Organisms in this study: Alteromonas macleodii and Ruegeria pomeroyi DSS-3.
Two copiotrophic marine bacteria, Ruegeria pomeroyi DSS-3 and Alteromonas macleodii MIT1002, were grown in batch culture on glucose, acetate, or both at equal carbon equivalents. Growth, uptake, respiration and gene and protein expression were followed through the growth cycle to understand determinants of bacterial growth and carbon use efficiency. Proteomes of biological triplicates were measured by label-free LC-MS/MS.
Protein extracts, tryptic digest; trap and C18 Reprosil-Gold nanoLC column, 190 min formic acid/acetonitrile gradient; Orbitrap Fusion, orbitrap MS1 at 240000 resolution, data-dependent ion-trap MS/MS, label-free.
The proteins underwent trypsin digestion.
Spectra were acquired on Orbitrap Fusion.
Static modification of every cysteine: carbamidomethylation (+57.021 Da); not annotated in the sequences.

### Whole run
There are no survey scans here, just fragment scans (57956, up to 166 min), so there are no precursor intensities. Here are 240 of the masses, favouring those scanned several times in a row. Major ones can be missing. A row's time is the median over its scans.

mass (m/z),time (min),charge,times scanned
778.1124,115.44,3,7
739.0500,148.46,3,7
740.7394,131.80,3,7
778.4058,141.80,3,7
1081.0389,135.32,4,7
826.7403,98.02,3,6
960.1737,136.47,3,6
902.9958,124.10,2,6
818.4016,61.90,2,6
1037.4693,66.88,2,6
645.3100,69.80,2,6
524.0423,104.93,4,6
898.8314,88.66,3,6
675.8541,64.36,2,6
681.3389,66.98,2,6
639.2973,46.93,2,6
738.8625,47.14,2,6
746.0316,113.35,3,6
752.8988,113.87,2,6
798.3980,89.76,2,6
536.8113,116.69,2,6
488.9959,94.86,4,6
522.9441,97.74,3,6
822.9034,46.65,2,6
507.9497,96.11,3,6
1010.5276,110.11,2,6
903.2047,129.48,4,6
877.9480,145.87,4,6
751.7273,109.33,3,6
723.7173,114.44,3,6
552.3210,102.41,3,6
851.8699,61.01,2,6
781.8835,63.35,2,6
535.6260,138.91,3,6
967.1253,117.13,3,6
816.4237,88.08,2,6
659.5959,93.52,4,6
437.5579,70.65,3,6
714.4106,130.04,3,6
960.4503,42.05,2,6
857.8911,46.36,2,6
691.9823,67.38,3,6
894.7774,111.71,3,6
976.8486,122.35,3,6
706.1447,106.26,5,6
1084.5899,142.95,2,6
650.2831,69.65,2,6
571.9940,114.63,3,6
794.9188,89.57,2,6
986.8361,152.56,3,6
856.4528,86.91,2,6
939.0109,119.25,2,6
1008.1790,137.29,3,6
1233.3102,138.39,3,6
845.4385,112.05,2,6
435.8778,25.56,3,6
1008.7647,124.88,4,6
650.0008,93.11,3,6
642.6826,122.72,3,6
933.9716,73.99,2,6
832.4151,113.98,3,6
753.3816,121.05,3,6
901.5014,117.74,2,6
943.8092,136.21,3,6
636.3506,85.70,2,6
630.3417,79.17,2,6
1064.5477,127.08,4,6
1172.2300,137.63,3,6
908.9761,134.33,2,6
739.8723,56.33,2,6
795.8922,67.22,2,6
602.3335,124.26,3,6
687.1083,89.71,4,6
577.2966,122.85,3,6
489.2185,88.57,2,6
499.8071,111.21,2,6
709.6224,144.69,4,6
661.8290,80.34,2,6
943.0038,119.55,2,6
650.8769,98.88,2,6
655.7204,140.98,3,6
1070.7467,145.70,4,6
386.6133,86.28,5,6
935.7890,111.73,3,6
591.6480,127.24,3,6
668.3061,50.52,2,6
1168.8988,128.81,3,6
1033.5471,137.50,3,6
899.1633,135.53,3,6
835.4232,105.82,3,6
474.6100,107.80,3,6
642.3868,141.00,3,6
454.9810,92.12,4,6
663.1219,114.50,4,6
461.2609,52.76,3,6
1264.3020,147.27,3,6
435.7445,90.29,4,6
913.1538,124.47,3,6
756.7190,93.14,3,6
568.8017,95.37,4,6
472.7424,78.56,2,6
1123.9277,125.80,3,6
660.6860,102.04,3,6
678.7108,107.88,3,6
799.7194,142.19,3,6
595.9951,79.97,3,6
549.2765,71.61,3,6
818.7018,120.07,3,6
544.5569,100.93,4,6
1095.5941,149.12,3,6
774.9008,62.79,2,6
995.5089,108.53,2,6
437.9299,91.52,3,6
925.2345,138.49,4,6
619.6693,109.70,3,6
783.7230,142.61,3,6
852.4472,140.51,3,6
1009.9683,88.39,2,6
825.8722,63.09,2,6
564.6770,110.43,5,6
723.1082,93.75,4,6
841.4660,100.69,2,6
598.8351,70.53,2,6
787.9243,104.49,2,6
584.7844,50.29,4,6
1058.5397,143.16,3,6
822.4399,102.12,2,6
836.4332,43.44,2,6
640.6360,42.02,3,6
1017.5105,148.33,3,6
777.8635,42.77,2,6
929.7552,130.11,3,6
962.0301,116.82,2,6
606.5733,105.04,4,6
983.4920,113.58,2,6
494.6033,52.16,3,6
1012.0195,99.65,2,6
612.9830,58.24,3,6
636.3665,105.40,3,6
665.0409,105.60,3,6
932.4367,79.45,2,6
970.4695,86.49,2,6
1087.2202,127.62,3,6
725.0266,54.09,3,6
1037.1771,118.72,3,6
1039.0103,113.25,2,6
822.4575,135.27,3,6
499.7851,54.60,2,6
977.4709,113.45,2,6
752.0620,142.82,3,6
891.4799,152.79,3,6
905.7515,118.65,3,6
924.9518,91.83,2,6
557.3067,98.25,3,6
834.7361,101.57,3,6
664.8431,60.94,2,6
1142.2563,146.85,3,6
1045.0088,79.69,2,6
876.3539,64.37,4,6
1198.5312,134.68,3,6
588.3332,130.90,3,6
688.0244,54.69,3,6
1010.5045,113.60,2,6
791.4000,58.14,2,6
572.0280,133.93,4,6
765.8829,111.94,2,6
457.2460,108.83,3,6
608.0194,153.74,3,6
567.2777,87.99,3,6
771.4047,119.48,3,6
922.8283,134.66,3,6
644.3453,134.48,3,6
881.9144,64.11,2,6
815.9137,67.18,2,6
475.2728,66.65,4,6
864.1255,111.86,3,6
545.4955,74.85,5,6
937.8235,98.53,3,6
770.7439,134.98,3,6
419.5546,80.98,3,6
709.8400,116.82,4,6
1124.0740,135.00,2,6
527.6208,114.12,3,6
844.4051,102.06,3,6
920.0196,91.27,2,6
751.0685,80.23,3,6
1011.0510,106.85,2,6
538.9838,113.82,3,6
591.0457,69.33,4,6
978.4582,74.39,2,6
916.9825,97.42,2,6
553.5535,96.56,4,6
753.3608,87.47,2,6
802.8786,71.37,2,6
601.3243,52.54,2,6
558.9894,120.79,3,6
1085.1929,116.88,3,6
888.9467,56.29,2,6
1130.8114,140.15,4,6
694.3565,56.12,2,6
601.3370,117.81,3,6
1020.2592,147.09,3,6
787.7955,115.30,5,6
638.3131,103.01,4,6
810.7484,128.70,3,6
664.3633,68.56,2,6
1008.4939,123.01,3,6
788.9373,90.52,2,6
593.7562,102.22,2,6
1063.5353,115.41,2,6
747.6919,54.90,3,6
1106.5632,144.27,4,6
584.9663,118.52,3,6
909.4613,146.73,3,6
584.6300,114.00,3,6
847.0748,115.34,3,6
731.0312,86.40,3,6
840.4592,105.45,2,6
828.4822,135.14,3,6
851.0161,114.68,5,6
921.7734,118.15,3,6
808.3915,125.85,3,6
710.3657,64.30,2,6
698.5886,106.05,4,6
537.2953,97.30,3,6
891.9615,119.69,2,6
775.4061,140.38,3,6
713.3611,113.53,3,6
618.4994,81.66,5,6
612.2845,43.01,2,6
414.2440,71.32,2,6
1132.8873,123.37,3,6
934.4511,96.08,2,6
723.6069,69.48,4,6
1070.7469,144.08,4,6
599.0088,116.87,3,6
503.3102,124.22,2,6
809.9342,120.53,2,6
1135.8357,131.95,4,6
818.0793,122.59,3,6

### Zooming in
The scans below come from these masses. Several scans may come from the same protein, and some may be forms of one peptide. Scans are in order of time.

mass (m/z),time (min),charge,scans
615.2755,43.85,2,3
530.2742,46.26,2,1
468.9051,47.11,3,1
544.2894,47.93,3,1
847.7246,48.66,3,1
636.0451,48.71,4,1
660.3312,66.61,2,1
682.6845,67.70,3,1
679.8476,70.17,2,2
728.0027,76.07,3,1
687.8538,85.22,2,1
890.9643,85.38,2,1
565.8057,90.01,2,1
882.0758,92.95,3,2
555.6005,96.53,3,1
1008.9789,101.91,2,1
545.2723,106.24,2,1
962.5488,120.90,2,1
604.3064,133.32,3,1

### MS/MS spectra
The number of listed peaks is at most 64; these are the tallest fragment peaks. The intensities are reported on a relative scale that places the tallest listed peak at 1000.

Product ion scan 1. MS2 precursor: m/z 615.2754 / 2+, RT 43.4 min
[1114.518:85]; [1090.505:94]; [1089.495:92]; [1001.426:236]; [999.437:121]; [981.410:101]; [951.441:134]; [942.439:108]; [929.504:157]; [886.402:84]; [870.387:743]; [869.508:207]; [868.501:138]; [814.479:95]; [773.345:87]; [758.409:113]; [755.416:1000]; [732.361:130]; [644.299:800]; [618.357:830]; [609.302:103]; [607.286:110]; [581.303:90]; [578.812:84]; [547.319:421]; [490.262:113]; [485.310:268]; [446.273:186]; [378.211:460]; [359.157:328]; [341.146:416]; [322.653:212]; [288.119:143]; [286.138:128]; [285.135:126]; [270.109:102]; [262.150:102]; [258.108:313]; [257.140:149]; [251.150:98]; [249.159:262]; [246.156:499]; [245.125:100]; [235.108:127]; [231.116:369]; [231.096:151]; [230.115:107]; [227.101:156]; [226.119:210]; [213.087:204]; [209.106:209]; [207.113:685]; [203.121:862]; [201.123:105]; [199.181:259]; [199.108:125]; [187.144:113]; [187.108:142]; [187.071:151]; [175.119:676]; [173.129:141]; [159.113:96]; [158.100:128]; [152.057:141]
Hits:
#1 MVEPEPGEDAR	0.99
Ions assigned: 175.119 [y1], 203.121 [a2], 231.116 [b2], 246.156 [y2], 322.653 [y6(2+)], 644.299 [y6], 773.345 [y7], 870.387 [y8], 999.437 [y9]
Another precursor seems to contribute: AGETIHATALSR (2+, m/z 613.83): 258.108 [b3], 262.150 [y2], 359.157 [b4], 446.273 [y4], 547.319 [y5], 609.302 [b6], 618.357 [y6], 755.416 [y7], 868.501 [y8]

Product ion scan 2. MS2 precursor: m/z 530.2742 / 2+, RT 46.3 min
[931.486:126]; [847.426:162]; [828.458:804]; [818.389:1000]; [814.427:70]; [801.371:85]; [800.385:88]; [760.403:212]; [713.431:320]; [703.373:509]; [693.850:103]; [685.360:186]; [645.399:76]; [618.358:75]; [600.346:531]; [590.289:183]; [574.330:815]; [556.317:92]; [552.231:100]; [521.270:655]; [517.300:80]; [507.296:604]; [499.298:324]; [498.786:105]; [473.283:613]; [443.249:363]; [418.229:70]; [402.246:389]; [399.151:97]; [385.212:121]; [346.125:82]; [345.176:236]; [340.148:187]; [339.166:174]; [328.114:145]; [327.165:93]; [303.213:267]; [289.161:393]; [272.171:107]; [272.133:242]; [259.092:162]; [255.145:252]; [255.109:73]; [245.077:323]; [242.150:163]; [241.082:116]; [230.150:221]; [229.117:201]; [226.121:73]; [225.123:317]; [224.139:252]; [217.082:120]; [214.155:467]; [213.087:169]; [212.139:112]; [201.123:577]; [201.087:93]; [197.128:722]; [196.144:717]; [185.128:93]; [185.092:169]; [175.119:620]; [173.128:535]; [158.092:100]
Hits:
#1 QLDETAINR	0.99
Ions assigned: 158.092 [y1-17], 175.119 [y1], 185.128 [int AI], 201.123 [int LD-28], 214.155 [a2], 217.082 [int DE-28], 224.139 [b2-18], 225.123 [b2-17], 229.117 [int LD], 242.150 [b2], 245.077 [int DE], 272.133 [y2-17], 289.161 [y2], 328.114 [int DET-18], 339.166 [b3-18], 340.148 [b3-17], 346.125 [int DET], 402.246 [y3], 473.283 [y4], 521.270 [precursor-18(2+)], 556.317 [y5-18], 574.330 [y5], 685.360 [y6-18], 703.373 [y6], 800.385 [y7-18], 801.371 [y7-17], 931.486 [y8]
Another precursor seems to contribute: TKDITGGLPR (2+, m/z 529.30): 230.150 [b2], 272.171 [y2], 345.176 [b3], 499.298 [y5], 600.346 [y6], 713.431 [y7], 828.458 [y8]

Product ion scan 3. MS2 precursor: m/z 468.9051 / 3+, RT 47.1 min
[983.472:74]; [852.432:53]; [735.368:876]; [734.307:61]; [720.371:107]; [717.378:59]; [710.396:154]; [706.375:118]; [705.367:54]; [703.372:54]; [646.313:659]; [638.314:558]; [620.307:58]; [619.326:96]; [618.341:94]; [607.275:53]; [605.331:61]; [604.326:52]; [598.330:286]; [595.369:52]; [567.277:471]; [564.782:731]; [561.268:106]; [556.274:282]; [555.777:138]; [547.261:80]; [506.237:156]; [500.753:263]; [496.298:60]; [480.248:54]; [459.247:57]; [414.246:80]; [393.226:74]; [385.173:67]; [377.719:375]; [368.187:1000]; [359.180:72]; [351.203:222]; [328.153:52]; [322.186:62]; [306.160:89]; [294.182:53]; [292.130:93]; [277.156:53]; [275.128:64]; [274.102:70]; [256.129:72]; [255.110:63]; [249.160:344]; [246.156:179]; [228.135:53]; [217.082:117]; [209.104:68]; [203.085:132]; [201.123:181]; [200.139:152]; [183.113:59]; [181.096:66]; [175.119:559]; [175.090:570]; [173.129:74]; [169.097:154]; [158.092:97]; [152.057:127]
Hits:
#1 IYQMDRPSPAAR	0.99
Ions assigned: 158.092 [y1-17], 175.119 [y1], 246.156 [y2], 249.160 [a2], 256.129 [int SPA], 277.156 [b2], 377.719 [y7(2+)], 414.246 [y4], 500.753 [y9(2+)], 555.777 [y10-18(2+)], 556.274 [y10-17(2+)], 564.782 [y10(2+)], 598.330 [y6], 646.313 [y11(2+)], 852.432 [y8-17], 983.472 [y9-17]
Another precursor seems to contribute: AMPASEGFK (2+, m/z 469.23): 203.085 [b2], 294.182 [y2], 351.203 [y3], 480.248 [y4], 567.277 [y5], 638.314 [y6], 735.368 [y7]

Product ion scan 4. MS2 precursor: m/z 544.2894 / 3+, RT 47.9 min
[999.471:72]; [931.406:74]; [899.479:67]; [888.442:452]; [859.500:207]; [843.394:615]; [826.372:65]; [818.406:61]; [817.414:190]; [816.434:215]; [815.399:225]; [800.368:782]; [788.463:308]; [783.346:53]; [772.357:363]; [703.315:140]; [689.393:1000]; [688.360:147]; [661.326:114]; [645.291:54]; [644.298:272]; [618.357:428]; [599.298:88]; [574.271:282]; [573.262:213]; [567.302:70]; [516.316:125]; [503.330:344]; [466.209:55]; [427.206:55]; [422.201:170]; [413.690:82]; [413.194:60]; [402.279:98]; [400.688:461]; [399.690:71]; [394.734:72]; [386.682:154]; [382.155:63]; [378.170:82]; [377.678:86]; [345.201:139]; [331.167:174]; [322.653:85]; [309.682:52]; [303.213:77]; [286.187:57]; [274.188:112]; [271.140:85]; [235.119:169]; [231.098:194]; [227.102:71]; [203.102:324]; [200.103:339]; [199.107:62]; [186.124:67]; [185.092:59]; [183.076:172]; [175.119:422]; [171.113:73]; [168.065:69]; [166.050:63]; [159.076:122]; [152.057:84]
Hits:
#1 TDRAEAQAVADTVKR	0.99
Ions assigned: 171.113 [int AV], 175.119 [y1], 286.187 [y2-17], 303.213 [y2], 309.682 [y5(2+)], 322.653 [b6(2+)], 345.201 [y6(2+)], 377.678 [b7-18(2+)], 378.170 [b7-17(2+)], 386.682 [b7(2+)], 394.734 [y7(2+)], 402.279 [y3], 413.194 [b8-18(2+)], 413.690 [b8-17(2+)], 422.201 [b8(2+)], 503.330 [y4], 573.262 [b5], 618.357 [y5], 644.298 [b6], 689.393 [y6], 772.357 [b7], 788.463 [y7], 815.399 [a8], 826.372 [b8-17], 843.394 [b8], 859.500 [y8]
Another precursor seems to contribute: AQAEGDIEVR (2+, m/z 544.27): 200.103 [b2], 271.140 [b3], 274.188 [y2], 516.316 [y4], 688.360 [y6], 888.442 [y8]

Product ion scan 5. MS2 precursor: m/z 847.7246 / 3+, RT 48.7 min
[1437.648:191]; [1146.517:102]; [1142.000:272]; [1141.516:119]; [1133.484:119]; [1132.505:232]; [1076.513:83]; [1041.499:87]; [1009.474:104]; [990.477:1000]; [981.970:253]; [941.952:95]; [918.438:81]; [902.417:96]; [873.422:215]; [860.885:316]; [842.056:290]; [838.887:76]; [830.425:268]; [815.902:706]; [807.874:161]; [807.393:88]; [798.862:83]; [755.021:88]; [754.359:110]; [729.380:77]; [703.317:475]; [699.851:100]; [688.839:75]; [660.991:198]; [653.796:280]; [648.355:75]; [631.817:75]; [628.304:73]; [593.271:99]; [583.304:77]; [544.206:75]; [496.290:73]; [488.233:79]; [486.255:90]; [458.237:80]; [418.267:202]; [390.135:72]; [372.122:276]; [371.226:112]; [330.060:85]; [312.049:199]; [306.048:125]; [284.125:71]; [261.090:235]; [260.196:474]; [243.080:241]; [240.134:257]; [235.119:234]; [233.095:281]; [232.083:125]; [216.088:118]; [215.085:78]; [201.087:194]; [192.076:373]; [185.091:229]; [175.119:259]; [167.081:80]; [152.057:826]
Hits:
#1 EMEATPHSGQCNHGRPTYVELK	0.90
Ions assigned: 233.095 [a2], 243.080 [b2-18], 260.196 [y2], 261.090 [b2], 371.226 [y3-18], 372.122 [b3-18], 390.135 [b3], 544.206 [b5-18], 842.056 [precursor-17(3+)], 873.422 [y15(2+)], 941.952 [y16(2+)], 981.970 [y17-17(2+)], 990.477 [y17(2+)], 1076.513 [y19(2+)]

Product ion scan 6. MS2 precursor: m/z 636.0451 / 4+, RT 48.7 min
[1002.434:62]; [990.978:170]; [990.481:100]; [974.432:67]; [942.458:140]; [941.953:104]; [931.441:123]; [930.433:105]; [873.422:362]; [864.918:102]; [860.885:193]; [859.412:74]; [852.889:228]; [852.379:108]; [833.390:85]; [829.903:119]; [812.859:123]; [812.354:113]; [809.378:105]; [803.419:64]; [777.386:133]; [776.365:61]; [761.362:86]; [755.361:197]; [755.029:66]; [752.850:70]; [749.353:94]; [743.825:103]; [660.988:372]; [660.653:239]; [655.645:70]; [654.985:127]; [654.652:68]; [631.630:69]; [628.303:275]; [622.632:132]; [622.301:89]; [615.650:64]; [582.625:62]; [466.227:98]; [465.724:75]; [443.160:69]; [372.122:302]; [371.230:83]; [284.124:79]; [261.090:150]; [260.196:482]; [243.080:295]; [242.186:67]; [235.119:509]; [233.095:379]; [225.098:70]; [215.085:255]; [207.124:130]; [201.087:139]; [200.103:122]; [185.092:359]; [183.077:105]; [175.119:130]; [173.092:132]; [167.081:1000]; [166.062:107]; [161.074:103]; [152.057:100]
The same neutral mass as scan 5, in a different charge state and at about the same time. Recurring here: scan 5's b2, y2, y15(2+), y16(2+) and y17(2+).
Hits:
#1 EMEATPHSGQCNHGRPTYVELK	0.90
Ions assigned: 233.095 [a2], 242.186 [y2-18], 243.080 [b2-18], 260.196 [y2], 261.090 [b2], 371.230 [y3-18], 372.122 [b3-18], 443.160 [b4-18], 628.303 [y16(3+)], 660.653 [y17(3+)], 660.988 [y17(3+) isotope], 829.903 [y14(2+)], 864.918 [y15-17(2+)], 873.422 [y15(2+)], 941.953 [y16(2+)], 942.458 [y16(2+) isotope], 990.481 [y17(2+)], 990.978 [y17(2+) isotope]

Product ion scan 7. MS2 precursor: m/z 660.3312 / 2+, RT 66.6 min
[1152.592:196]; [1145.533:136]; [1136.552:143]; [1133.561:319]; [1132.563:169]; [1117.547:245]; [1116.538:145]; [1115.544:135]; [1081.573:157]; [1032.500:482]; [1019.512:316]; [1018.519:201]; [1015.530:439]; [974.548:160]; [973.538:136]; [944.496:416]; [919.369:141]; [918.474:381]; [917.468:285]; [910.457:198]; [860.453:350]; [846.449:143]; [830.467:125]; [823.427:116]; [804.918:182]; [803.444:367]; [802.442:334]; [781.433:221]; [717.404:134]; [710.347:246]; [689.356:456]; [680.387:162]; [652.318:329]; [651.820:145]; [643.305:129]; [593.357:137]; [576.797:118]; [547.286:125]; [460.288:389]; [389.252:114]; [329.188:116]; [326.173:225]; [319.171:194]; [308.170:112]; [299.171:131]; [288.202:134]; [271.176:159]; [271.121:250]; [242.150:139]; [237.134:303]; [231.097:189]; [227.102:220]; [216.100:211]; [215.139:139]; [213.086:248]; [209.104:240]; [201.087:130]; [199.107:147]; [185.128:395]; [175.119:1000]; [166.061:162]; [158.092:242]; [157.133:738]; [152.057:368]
Hits:
#1 MRGEEMNALLR	0.99
Ions assigned: 158.092 [y1-17], 175.119 [y1], 271.121 [b2-17], 271.176 [y2-17], 288.202 [y2], 651.820 [precursor-17(2+)], 717.404 [y6], 846.449 [y7], 919.369 [b8], 1032.500 [y9], 1117.547 [a10], 1145.533 [b10]
Another precursor seems to contribute: ALNTDINDATIR (2+, m/z 658.84): 185.128 [b2], 299.171 [b3], 389.252 [y3], 460.288 [y4], 689.356 [y6], 802.442 [y7], 917.468 [y8]

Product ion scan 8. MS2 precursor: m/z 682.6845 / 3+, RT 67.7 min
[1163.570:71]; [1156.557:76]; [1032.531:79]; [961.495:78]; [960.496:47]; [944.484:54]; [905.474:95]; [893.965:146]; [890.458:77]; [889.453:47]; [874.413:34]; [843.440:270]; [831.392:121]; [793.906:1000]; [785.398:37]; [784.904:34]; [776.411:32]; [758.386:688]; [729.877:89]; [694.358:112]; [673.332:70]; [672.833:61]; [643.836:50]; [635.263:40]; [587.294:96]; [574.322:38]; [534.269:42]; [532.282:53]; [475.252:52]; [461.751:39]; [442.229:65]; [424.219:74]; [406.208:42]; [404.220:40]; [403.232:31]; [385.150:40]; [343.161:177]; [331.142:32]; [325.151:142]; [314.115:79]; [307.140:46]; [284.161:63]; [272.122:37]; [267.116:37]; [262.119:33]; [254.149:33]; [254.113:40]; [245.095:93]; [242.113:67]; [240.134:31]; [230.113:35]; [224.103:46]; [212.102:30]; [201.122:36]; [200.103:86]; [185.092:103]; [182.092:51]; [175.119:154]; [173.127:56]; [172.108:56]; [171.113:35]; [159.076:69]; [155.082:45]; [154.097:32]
Hits:
#1 ASTTVAGATLGAMRPEQTGAR	0.99
Ions assigned: 159.076 [b2], 171.113 [int VA], 173.127 [int TV-28], 175.119 [y1], 201.122 [int TV], 212.102 [int QT-18], 230.113 [int QT], 242.113 [b3-18], 343.161 [b4-18], 404.220 [y4], 442.229 [b5-18], 532.282 [y5], 587.294 [y11(2+)], 643.836 [y12(2+)], 694.358 [y13(2+)], 729.877 [y14(2+)], 758.386 [y7], 784.904 [y16-18(2+)], 785.398 [y16-17(2+)], 793.906 [y16(2+)], 843.440 [y17(2+)], 893.965 [y18(2+)], 944.484 [y19(2+)], 1156.557 [y11-17]
Another precursor seems to contribute: QAMAANQLMVER (2+, m/z 681.34): 200.103 [b2], 331.142 [b3], 403.232 [y3], 534.269 [y4], 889.453 [y7], 960.496 [y8]

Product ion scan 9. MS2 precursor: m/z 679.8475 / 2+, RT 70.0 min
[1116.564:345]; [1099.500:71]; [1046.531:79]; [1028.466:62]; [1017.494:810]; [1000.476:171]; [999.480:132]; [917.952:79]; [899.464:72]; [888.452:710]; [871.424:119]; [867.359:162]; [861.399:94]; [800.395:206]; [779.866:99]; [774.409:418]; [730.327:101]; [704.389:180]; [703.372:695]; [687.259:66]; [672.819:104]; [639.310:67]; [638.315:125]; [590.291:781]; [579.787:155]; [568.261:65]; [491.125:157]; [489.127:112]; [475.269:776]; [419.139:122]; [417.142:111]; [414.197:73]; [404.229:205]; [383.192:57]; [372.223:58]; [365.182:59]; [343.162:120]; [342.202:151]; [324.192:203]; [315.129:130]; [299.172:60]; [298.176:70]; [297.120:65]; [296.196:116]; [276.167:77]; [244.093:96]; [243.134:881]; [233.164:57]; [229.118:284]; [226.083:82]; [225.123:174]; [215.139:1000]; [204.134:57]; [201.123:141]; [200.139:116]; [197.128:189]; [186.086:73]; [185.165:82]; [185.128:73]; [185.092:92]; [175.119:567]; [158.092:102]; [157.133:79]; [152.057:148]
Hits:
#1 ELVENAIDAGATR	0.99
Ions assigned: 157.133 [int AI-28], 158.092 [y1-17], 175.119 [y1], 185.128 [int AI], 186.086 [int NA], 201.123 [int VE-28], 215.139 [a2], 225.123 [b2-18], 226.083 [int EN-18], 229.118 [int VE], 243.134 [b2], 244.093 [int EN], 276.167 [y2], 297.120 [int ENA-18], 299.172 [int NAI], 315.129 [int ENA], 324.192 [b3-18], 342.202 [b3], 343.162 [int VEN], 404.229 [y4], 414.197 [int VENA], 568.261 [b5-17], 590.291 [y6], 638.315 [b6-18], 703.372 [y7], 774.409 [y8], 871.424 [y9-17], 888.452 [y9], 999.480 [y10-18], 1000.476 [y10-17], 1017.494 [y10], 1116.564 [y11]

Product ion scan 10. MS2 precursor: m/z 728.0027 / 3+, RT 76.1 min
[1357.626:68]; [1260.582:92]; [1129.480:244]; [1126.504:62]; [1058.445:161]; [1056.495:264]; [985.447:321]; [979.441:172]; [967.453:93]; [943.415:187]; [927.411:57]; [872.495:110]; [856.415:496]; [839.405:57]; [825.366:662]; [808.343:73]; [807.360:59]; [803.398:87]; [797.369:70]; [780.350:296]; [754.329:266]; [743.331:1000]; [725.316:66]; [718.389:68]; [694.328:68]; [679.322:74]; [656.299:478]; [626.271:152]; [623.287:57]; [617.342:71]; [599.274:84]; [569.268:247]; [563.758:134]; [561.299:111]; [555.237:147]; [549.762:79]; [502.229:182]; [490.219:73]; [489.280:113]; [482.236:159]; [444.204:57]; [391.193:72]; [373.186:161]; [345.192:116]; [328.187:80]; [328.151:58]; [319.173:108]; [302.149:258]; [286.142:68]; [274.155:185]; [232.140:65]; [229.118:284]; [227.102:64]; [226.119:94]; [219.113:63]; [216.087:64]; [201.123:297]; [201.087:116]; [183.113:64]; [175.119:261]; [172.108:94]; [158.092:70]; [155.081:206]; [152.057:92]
Hits:
#1 MASHQAQAPGFAELSSSYSGR	0.99
Ions assigned: 155.081 [int PG], 158.092 [y1-17], 175.119 [y1], 183.113 [int LS-18], 201.087 [int AE], 201.123 [int LS], 219.113 [int FA], 226.119 [int APG], 232.140 [y2], 302.149 [y3-17], 319.173 [y3], 373.186 [int APGF], 482.236 [y4], 490.219 [b10(2+)], 502.229 [int PGFAE], 555.237 [b5], 563.758 [b11(2+)], 569.268 [y5], 599.274 [b12(2+)], 626.271 [b6], 656.299 [y6], 679.322 [y13(2+)], 725.316 [y7-18], 743.331 [y7], 754.329 [b7], 797.369 [a8], 808.343 [b8-17], 825.366 [b8], 856.415 [y8], 967.453 [y9-18], 979.441 [b10], 1056.495 [y10], 1126.504 [b11], 1260.582 [y12], 1357.626 [y13]
Another precursor seems to contribute: DLVADYPTYEDR (2+, m/z 728.83): 229.118 [b2], 328.187 [b3], 780.350 [y6], 943.415 [y7], 1058.445 [y8], 1129.480 [y9]

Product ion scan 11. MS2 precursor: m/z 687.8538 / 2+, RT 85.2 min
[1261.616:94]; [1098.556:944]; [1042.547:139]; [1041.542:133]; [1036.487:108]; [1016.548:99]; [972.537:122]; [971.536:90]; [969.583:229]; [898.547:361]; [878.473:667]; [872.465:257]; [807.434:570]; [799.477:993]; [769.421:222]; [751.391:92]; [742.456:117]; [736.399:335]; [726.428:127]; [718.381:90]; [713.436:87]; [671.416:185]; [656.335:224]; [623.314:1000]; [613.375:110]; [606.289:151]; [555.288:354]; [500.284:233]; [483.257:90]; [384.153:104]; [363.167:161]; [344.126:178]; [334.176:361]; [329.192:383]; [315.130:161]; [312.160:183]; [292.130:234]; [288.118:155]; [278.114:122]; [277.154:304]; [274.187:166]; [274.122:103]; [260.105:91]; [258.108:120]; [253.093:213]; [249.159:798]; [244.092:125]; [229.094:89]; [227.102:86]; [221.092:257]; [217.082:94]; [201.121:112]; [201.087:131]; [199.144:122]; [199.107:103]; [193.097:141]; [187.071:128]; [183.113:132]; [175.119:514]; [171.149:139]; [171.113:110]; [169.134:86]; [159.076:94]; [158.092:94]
Hits:
#1 LYGYAALPTYSR	0.99
Ions assigned: 158.092 [y1-17], 171.113 [int PT-28], 175.119 [y1], 193.097 [int YG-28], 199.107 [int PT], 221.092 [int YG], 249.159 [a2], 277.154 [b2], 292.130 [int GYA], 334.176 [b3], 363.167 [int GYAA], 384.153 [int YGY], 606.289 [y5-17], 623.314 [y5], 718.381 [y6-18], 736.399 [y6], 807.434 [y7], 878.473 [y8], 1041.542 [y9], 1042.547 [y9 isotope], 1098.556 [y10], 1261.616 [y11]

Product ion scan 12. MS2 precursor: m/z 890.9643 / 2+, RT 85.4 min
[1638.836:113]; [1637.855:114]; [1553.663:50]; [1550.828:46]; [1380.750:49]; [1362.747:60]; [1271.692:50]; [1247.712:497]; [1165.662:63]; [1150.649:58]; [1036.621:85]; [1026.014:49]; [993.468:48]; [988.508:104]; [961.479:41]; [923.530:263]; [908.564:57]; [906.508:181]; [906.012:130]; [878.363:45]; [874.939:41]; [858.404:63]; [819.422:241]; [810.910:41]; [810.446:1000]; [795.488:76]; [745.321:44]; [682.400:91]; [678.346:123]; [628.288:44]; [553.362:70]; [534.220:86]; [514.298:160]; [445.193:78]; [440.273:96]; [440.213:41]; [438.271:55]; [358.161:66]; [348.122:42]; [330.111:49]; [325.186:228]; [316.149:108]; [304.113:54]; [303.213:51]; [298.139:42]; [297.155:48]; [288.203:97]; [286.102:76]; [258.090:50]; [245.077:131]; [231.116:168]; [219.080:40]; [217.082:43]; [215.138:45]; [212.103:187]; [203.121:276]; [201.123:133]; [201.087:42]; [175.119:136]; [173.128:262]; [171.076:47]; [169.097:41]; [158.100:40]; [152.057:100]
Hits:
#1 MVSTDPNIIPAQPEIR	0.99
Ions assigned: 169.097 [int PA], 175.119 [y1], 203.121 [a2], 212.103 [int PN], 217.082 [int TD], 231.116 [b2], 286.102 [int STD-18], 288.203 [y2], 297.155 [int PAQ], 304.113 [int STD], 325.186 [int PNI], 438.271 [int PNII], 440.213 [int DPNI], 514.298 [y4], 534.220 [b5], 745.321 [b7], 810.446 [y7], 858.404 [b8], 906.508 [y8-17], 923.530 [y8], 1036.621 [y9], 1150.649 [y10], 1247.712 [y11], 1362.747 [y12], 1550.828 [y14]

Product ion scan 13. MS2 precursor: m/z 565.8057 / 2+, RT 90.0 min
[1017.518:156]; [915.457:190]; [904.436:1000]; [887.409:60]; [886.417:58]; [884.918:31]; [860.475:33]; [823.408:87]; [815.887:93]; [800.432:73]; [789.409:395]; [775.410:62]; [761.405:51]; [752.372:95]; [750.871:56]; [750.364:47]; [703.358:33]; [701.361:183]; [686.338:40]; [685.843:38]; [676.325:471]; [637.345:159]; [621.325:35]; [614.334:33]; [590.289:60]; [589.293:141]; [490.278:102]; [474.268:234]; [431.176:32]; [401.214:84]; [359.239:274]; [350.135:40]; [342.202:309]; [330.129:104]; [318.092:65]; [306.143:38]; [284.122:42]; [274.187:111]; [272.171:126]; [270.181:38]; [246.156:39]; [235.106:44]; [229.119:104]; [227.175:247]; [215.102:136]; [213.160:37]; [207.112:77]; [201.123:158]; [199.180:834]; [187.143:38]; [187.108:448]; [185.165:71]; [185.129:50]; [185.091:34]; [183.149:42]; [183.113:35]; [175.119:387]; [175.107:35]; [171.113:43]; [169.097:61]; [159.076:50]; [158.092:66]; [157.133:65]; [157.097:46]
Hits:
#1 LLDLSDDLAR	0.99
Ions assigned: 157.133 [int LA-28], 158.092 [y1-17], 175.119 [y1], 183.113 [int LS-18], 185.129 [int LA], 199.180 [a2], 201.123 [int LS], 227.175 [b2], 229.119 [int LD], 246.156 [y2], 318.092 [int SDD], 342.202 [b3], 359.239 [y3], 431.176 [int DLSD], 474.268 [y4], 589.293 [y5], 676.325 [y6], 789.409 [y7], 886.417 [y8-18], 887.409 [y8-17], 904.436 [y8], 1017.518 [y9]
Another precursor seems to contribute: AAYADFPAFR (2+, m/z 564.78): 306.143 [b3], 490.278 [y4], 637.345 [y5], 752.372 [y6], 823.408 [y7]

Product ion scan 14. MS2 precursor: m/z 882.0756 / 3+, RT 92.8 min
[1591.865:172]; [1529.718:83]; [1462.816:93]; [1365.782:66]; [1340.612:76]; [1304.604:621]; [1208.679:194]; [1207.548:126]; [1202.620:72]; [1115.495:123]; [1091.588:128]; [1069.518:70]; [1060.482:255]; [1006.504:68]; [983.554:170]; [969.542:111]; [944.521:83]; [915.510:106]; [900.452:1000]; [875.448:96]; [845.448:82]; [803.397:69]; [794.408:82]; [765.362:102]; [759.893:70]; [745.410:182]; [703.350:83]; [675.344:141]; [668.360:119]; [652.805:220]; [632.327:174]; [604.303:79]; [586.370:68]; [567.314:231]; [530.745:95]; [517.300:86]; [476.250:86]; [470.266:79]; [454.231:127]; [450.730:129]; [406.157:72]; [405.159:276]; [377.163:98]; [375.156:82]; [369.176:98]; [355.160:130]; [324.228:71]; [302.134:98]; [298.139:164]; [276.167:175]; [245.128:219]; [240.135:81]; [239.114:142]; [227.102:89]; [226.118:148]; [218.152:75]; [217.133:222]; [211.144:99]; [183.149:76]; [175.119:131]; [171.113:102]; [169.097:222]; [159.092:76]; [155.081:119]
Hits:
#1 AGDPLLTTDACPGAPFCPQAQAETR	0.99
Ions assigned: 155.081 [int PG], 169.097 [int AP], 175.119 [y1], 183.149 [int PL-28], 211.144 [int PL], 217.133 [int PF-28], 226.118 [int PQ], 245.128 [int PF], 276.167 [y2], 302.134 [int AET], 324.228 [int PLL], 405.159 [int PFC], 450.730 [y8(2+)], 454.231 [b5], 476.250 [y4], 530.745 [y9(2+)], 567.314 [b6], 604.303 [y5], 652.805 [y11(2+)], 668.360 [b7], 675.344 [y6], 765.362 [y14(2+)], 803.397 [y7], 900.452 [y8], 1060.482 [y9], 1115.495 [b11], 1207.548 [y10], 1304.604 [y11], 1340.612 [b14], 1529.718 [y14]

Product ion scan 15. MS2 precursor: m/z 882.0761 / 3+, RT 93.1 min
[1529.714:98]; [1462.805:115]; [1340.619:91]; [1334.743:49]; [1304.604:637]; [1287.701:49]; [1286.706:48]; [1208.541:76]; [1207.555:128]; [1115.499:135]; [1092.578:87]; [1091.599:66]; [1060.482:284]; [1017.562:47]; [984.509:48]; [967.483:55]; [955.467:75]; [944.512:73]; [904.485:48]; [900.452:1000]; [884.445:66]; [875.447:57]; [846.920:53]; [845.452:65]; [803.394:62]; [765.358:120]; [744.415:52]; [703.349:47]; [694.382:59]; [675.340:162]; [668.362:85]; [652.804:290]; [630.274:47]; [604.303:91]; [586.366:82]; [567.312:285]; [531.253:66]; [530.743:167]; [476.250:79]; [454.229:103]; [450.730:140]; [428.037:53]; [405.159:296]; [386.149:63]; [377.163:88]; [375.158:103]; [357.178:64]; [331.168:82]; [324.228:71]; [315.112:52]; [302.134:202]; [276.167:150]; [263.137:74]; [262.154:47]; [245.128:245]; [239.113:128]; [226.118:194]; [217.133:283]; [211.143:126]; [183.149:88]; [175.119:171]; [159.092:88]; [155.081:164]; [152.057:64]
The same precursor as scan 14 and at about the same time. The peaks in common include that scan's y8(2+), y9, y9(2+), y10, y11, y11(2+), y14 and y14(2+).
Hits:
#1 AGDPLLTTDACPGAPFCPQAQAETR	0.99
Ions assigned: 155.081 [int PG], 175.119 [y1], 183.149 [int PL-28], 211.143 [int PL], 217.133 [int PF-28], 226.118 [int PQ], 245.128 [int PF], 276.167 [y2], 302.134 [int AET], 315.112 [int CPG], 324.228 [int PLL], 386.149 [int CPQ], 405.159 [int PFC], 450.730 [y8(2+)], 454.229 [b5], 476.250 [y4], 530.743 [y9(2+)], 567.312 [b6], 604.303 [y5], 652.804 [y11(2+)], 668.362 [b7], 675.340 [y6], 765.358 [y14(2+)], 803.394 [y7], 884.445 [b9], 900.452 [y8], 955.467 [b10], 1060.482 [y9], 1115.499 [b11], 1207.555 [y10], 1304.604 [y11], 1340.619 [b14], 1529.714 [y14]

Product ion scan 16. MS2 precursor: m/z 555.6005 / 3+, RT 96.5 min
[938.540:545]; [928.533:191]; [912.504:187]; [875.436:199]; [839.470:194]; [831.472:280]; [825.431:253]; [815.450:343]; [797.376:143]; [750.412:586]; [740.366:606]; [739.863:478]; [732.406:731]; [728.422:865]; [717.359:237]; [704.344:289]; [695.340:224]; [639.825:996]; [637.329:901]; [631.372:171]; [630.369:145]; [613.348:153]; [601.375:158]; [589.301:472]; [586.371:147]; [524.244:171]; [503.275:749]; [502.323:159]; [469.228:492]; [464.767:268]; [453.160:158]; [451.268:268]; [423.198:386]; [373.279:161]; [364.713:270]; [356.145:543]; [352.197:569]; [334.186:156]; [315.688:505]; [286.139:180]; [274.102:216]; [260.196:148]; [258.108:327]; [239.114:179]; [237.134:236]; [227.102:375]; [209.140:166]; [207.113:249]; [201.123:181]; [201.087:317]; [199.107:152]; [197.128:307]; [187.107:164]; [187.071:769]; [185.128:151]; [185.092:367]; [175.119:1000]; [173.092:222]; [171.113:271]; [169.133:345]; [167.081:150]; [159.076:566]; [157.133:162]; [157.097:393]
Hits:
#1 ADAETGDLFDALRDR	0.99
Ions assigned: 159.076 [a2], 175.119 [y1], 187.071 [b2], 258.108 [b3], 274.102 [int TGD], 286.139 [int GDL], 315.688 [y5(2+)], 503.275 [y8(2+)], 589.301 [y10(2+)], 630.369 [y5], 639.825 [y11(2+)], 695.340 [y12-18(2+)], 704.344 [y12(2+)], 739.863 [y13(2+)], 740.366 [y13(2+) isotope], 797.376 [y14(2+)], 875.436 [y7-17]

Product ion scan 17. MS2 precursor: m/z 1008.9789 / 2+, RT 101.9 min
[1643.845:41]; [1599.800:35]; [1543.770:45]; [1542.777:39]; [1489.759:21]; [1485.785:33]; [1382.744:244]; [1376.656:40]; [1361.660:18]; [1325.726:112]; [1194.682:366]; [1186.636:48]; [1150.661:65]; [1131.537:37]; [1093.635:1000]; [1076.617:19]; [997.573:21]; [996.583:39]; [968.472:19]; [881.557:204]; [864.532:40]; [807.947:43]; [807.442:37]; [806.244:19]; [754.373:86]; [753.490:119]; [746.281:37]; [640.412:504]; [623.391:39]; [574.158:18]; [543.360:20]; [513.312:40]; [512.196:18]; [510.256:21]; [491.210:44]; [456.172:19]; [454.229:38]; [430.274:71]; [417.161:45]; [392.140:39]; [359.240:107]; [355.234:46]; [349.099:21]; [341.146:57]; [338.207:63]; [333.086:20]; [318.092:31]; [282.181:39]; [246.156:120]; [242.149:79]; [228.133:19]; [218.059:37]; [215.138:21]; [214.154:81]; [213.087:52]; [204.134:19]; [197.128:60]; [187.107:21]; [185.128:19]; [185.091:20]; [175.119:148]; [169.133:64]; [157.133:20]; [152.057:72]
Hits:
#1 VSDDGCGMTPDQLPLALAR as its M+1 isotope	0.99
Ions assigned: 157.133 [int LA-28], 175.119 [y1], 185.091 [int PD-28], 185.128 [int LA], 187.107 [b2], 213.087 [int PD], 214.154 [int QL-28], 218.059 [int GC], 242.149 [int QL], 246.156 [y2], 282.181 [int PLA], 318.092 [int SDD], 333.086 [int DGC], 341.146 [int PDQ], 349.099 [int CGM], 359.240 [y3], 417.161 [b4], 430.274 [y4], 454.229 [int PDQL], 456.172 [b5-18], 543.360 [y5], 623.391 [y6-17], 640.412 [y6], 753.490 [y7], 864.532 [y8-17], 881.557 [y8], 996.583 [y9], 1076.617 [y10-17], 1093.635 [y10], 1194.682 [y11], 1325.726 [y12], 1382.744 [y13], 1542.777 [y14], 1543.770 [y14 isotope], 1599.800 [y15]

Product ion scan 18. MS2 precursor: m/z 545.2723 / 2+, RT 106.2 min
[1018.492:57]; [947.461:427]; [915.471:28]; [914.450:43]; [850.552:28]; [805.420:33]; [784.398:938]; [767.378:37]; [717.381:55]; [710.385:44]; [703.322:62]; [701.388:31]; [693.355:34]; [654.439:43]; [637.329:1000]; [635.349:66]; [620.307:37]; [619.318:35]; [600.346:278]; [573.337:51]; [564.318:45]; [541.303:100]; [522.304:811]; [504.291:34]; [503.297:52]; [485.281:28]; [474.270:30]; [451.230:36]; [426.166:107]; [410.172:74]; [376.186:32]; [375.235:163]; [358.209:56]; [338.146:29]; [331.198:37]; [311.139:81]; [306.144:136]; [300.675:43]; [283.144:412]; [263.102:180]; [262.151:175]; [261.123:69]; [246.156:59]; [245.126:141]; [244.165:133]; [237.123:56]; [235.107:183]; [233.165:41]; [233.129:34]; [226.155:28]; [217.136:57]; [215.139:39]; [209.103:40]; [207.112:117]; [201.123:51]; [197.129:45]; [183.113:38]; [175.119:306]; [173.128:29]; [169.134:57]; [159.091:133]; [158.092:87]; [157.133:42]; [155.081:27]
Hits:
#1 AAYFDFLSR	0.99
Ions assigned: 158.092 [y1-17], 173.128 [int LS-28], 175.119 [y1], 183.113 [int LS-18], 201.123 [int LS], 207.112 [int AY-28], 235.107 [int AY], 245.126 [y2-17], 262.151 [y2], 263.102 [int FD], 283.144 [int YF-28], 306.144 [b3], 311.139 [int YF], 358.209 [y3-17], 375.235 [y3], 376.186 [int DFL], 410.172 [int FDF], 426.166 [int YFD], 504.291 [y4-18], 522.304 [y4], 619.318 [y5-18], 620.307 [y5-17], 637.329 [y5], 767.378 [y6-17], 784.398 [y6], 947.461 [y7], 1018.492 [y8]

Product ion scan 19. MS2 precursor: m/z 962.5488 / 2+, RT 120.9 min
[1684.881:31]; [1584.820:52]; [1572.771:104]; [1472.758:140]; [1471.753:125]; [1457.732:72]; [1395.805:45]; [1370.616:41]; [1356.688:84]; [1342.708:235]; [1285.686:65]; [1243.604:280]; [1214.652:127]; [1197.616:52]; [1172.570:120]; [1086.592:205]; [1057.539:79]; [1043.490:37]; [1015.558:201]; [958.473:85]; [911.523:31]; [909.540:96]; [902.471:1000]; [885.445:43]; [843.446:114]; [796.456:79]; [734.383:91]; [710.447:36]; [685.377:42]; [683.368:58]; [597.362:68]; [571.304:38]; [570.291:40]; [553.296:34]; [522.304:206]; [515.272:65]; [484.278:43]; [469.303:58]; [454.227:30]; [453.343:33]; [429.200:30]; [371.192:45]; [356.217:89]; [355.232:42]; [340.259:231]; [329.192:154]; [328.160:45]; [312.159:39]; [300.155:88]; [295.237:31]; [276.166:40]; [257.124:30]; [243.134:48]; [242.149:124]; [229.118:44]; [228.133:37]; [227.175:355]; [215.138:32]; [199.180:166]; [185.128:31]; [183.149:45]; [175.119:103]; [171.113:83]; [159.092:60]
Hits:
#1 LILLEGAQAIPAPDFVTR	0.99
Ions assigned: 175.119 [y1], 185.128 [int AI], 199.180 [a2], 215.138 [int LE-28], 227.175 [b2], 243.134 [int LE], 257.124 [int GAQ], 276.166 [y2], 300.155 [int LEG], 328.160 [int GAQA], 340.259 [b3], 356.217 [int LLE], 371.192 [int LEGA], 453.343 [b4], 469.303 [int ILLE], 522.304 [y4], 710.447 [b7], 734.383 [y6], 885.445 [y8-17], 902.471 [y8], 909.540 [b9], 1015.558 [y9], 1086.592 [y10], 1197.616 [y11-17], 1214.652 [y11], 1285.686 [y12], 1342.708 [y13], 1471.753 [y14], 1472.758 [y14 isotope]

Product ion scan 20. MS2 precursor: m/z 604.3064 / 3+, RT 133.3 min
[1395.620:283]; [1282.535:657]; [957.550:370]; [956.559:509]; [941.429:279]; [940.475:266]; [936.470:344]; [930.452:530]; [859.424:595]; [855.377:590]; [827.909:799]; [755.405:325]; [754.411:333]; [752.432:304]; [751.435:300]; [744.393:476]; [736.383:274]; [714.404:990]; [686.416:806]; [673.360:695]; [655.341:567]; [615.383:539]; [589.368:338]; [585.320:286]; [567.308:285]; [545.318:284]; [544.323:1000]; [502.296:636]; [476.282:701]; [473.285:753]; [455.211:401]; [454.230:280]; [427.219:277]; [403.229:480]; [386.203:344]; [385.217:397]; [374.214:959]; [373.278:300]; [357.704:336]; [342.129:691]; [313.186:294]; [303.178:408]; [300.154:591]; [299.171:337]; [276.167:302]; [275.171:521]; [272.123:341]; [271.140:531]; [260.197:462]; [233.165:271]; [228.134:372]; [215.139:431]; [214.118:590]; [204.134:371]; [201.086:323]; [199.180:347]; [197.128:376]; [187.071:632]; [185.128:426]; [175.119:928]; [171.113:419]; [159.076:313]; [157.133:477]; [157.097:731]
Hits: unidentified
Part of the spectrum fits: AAVQEGVVVGGGVALVQAGK (3+, m/z 603.68): 204.134 [y2], 275.171 [y3], 403.229 [y4], 502.296 [y5], 615.383 [y6], 655.341 [b7], 686.416 [y7], 754.411 [b8], 956.559 [y11]

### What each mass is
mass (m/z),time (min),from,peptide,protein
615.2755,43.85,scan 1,MVEPEPGEDAR,mutL
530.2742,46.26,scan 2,QLDETAINR,mutL
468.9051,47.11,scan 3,IYQMDRPSPAAR,mutL
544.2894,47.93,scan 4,TDRAEAQAVADTVKR,mutL
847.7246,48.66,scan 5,EMEATPHSGQCNHGRPTYVELK,mutL
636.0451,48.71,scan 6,EMEATPHSGQCNHGRPTYVELK,mutL
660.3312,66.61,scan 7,MRGEEMNALLR,mutL
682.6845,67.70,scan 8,ASTTVAGATLGAMRPEQTGAR,mutL
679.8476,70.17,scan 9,ELVENAIDAGATR,mutL
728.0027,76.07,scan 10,MASHQAQAPGFAELSSSYSGR,mutL
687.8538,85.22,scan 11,LYGYAALPTYSR,mutL
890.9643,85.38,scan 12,MVSTDPNIIPAQPEIR,mutL
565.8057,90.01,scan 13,LLDLSDDLAR,mutL
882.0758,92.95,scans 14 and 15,AGDPLLTTDACPGAPFCPQAQAETR,CobG (Q5LPI4)
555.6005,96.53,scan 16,ADAETGDLFDALRDR,mutL
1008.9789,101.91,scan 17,VSDDGCGMTPDQLPLALAR as its M+1 isotope,mutL
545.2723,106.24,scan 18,AAYFDFLSR,mutL
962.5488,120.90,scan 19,LILLEGAQAIPAPDFVTR,CobG (Q5LPI4)
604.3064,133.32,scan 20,no label,-

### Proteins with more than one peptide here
- Scans 1, 2, 3, 4, 5, 6, 7, 8, 9, 10, 11, 12, 13, 16, 17 and 18: 15 peptides of DNA mismatch repair protein MutL (mutL, Q5LN50). These scans cover residues 1-25, 41-53, 68-86, 172-186, 213-227, 252-263, 289-297, 352-416, 499-508 and 578-610 of its 621 residues.
- Scans 14, 15 and 19: 2 peptides of CobG (SPO2864, Q5LPI4). These scans cover residues 265-307 of its 375 residues.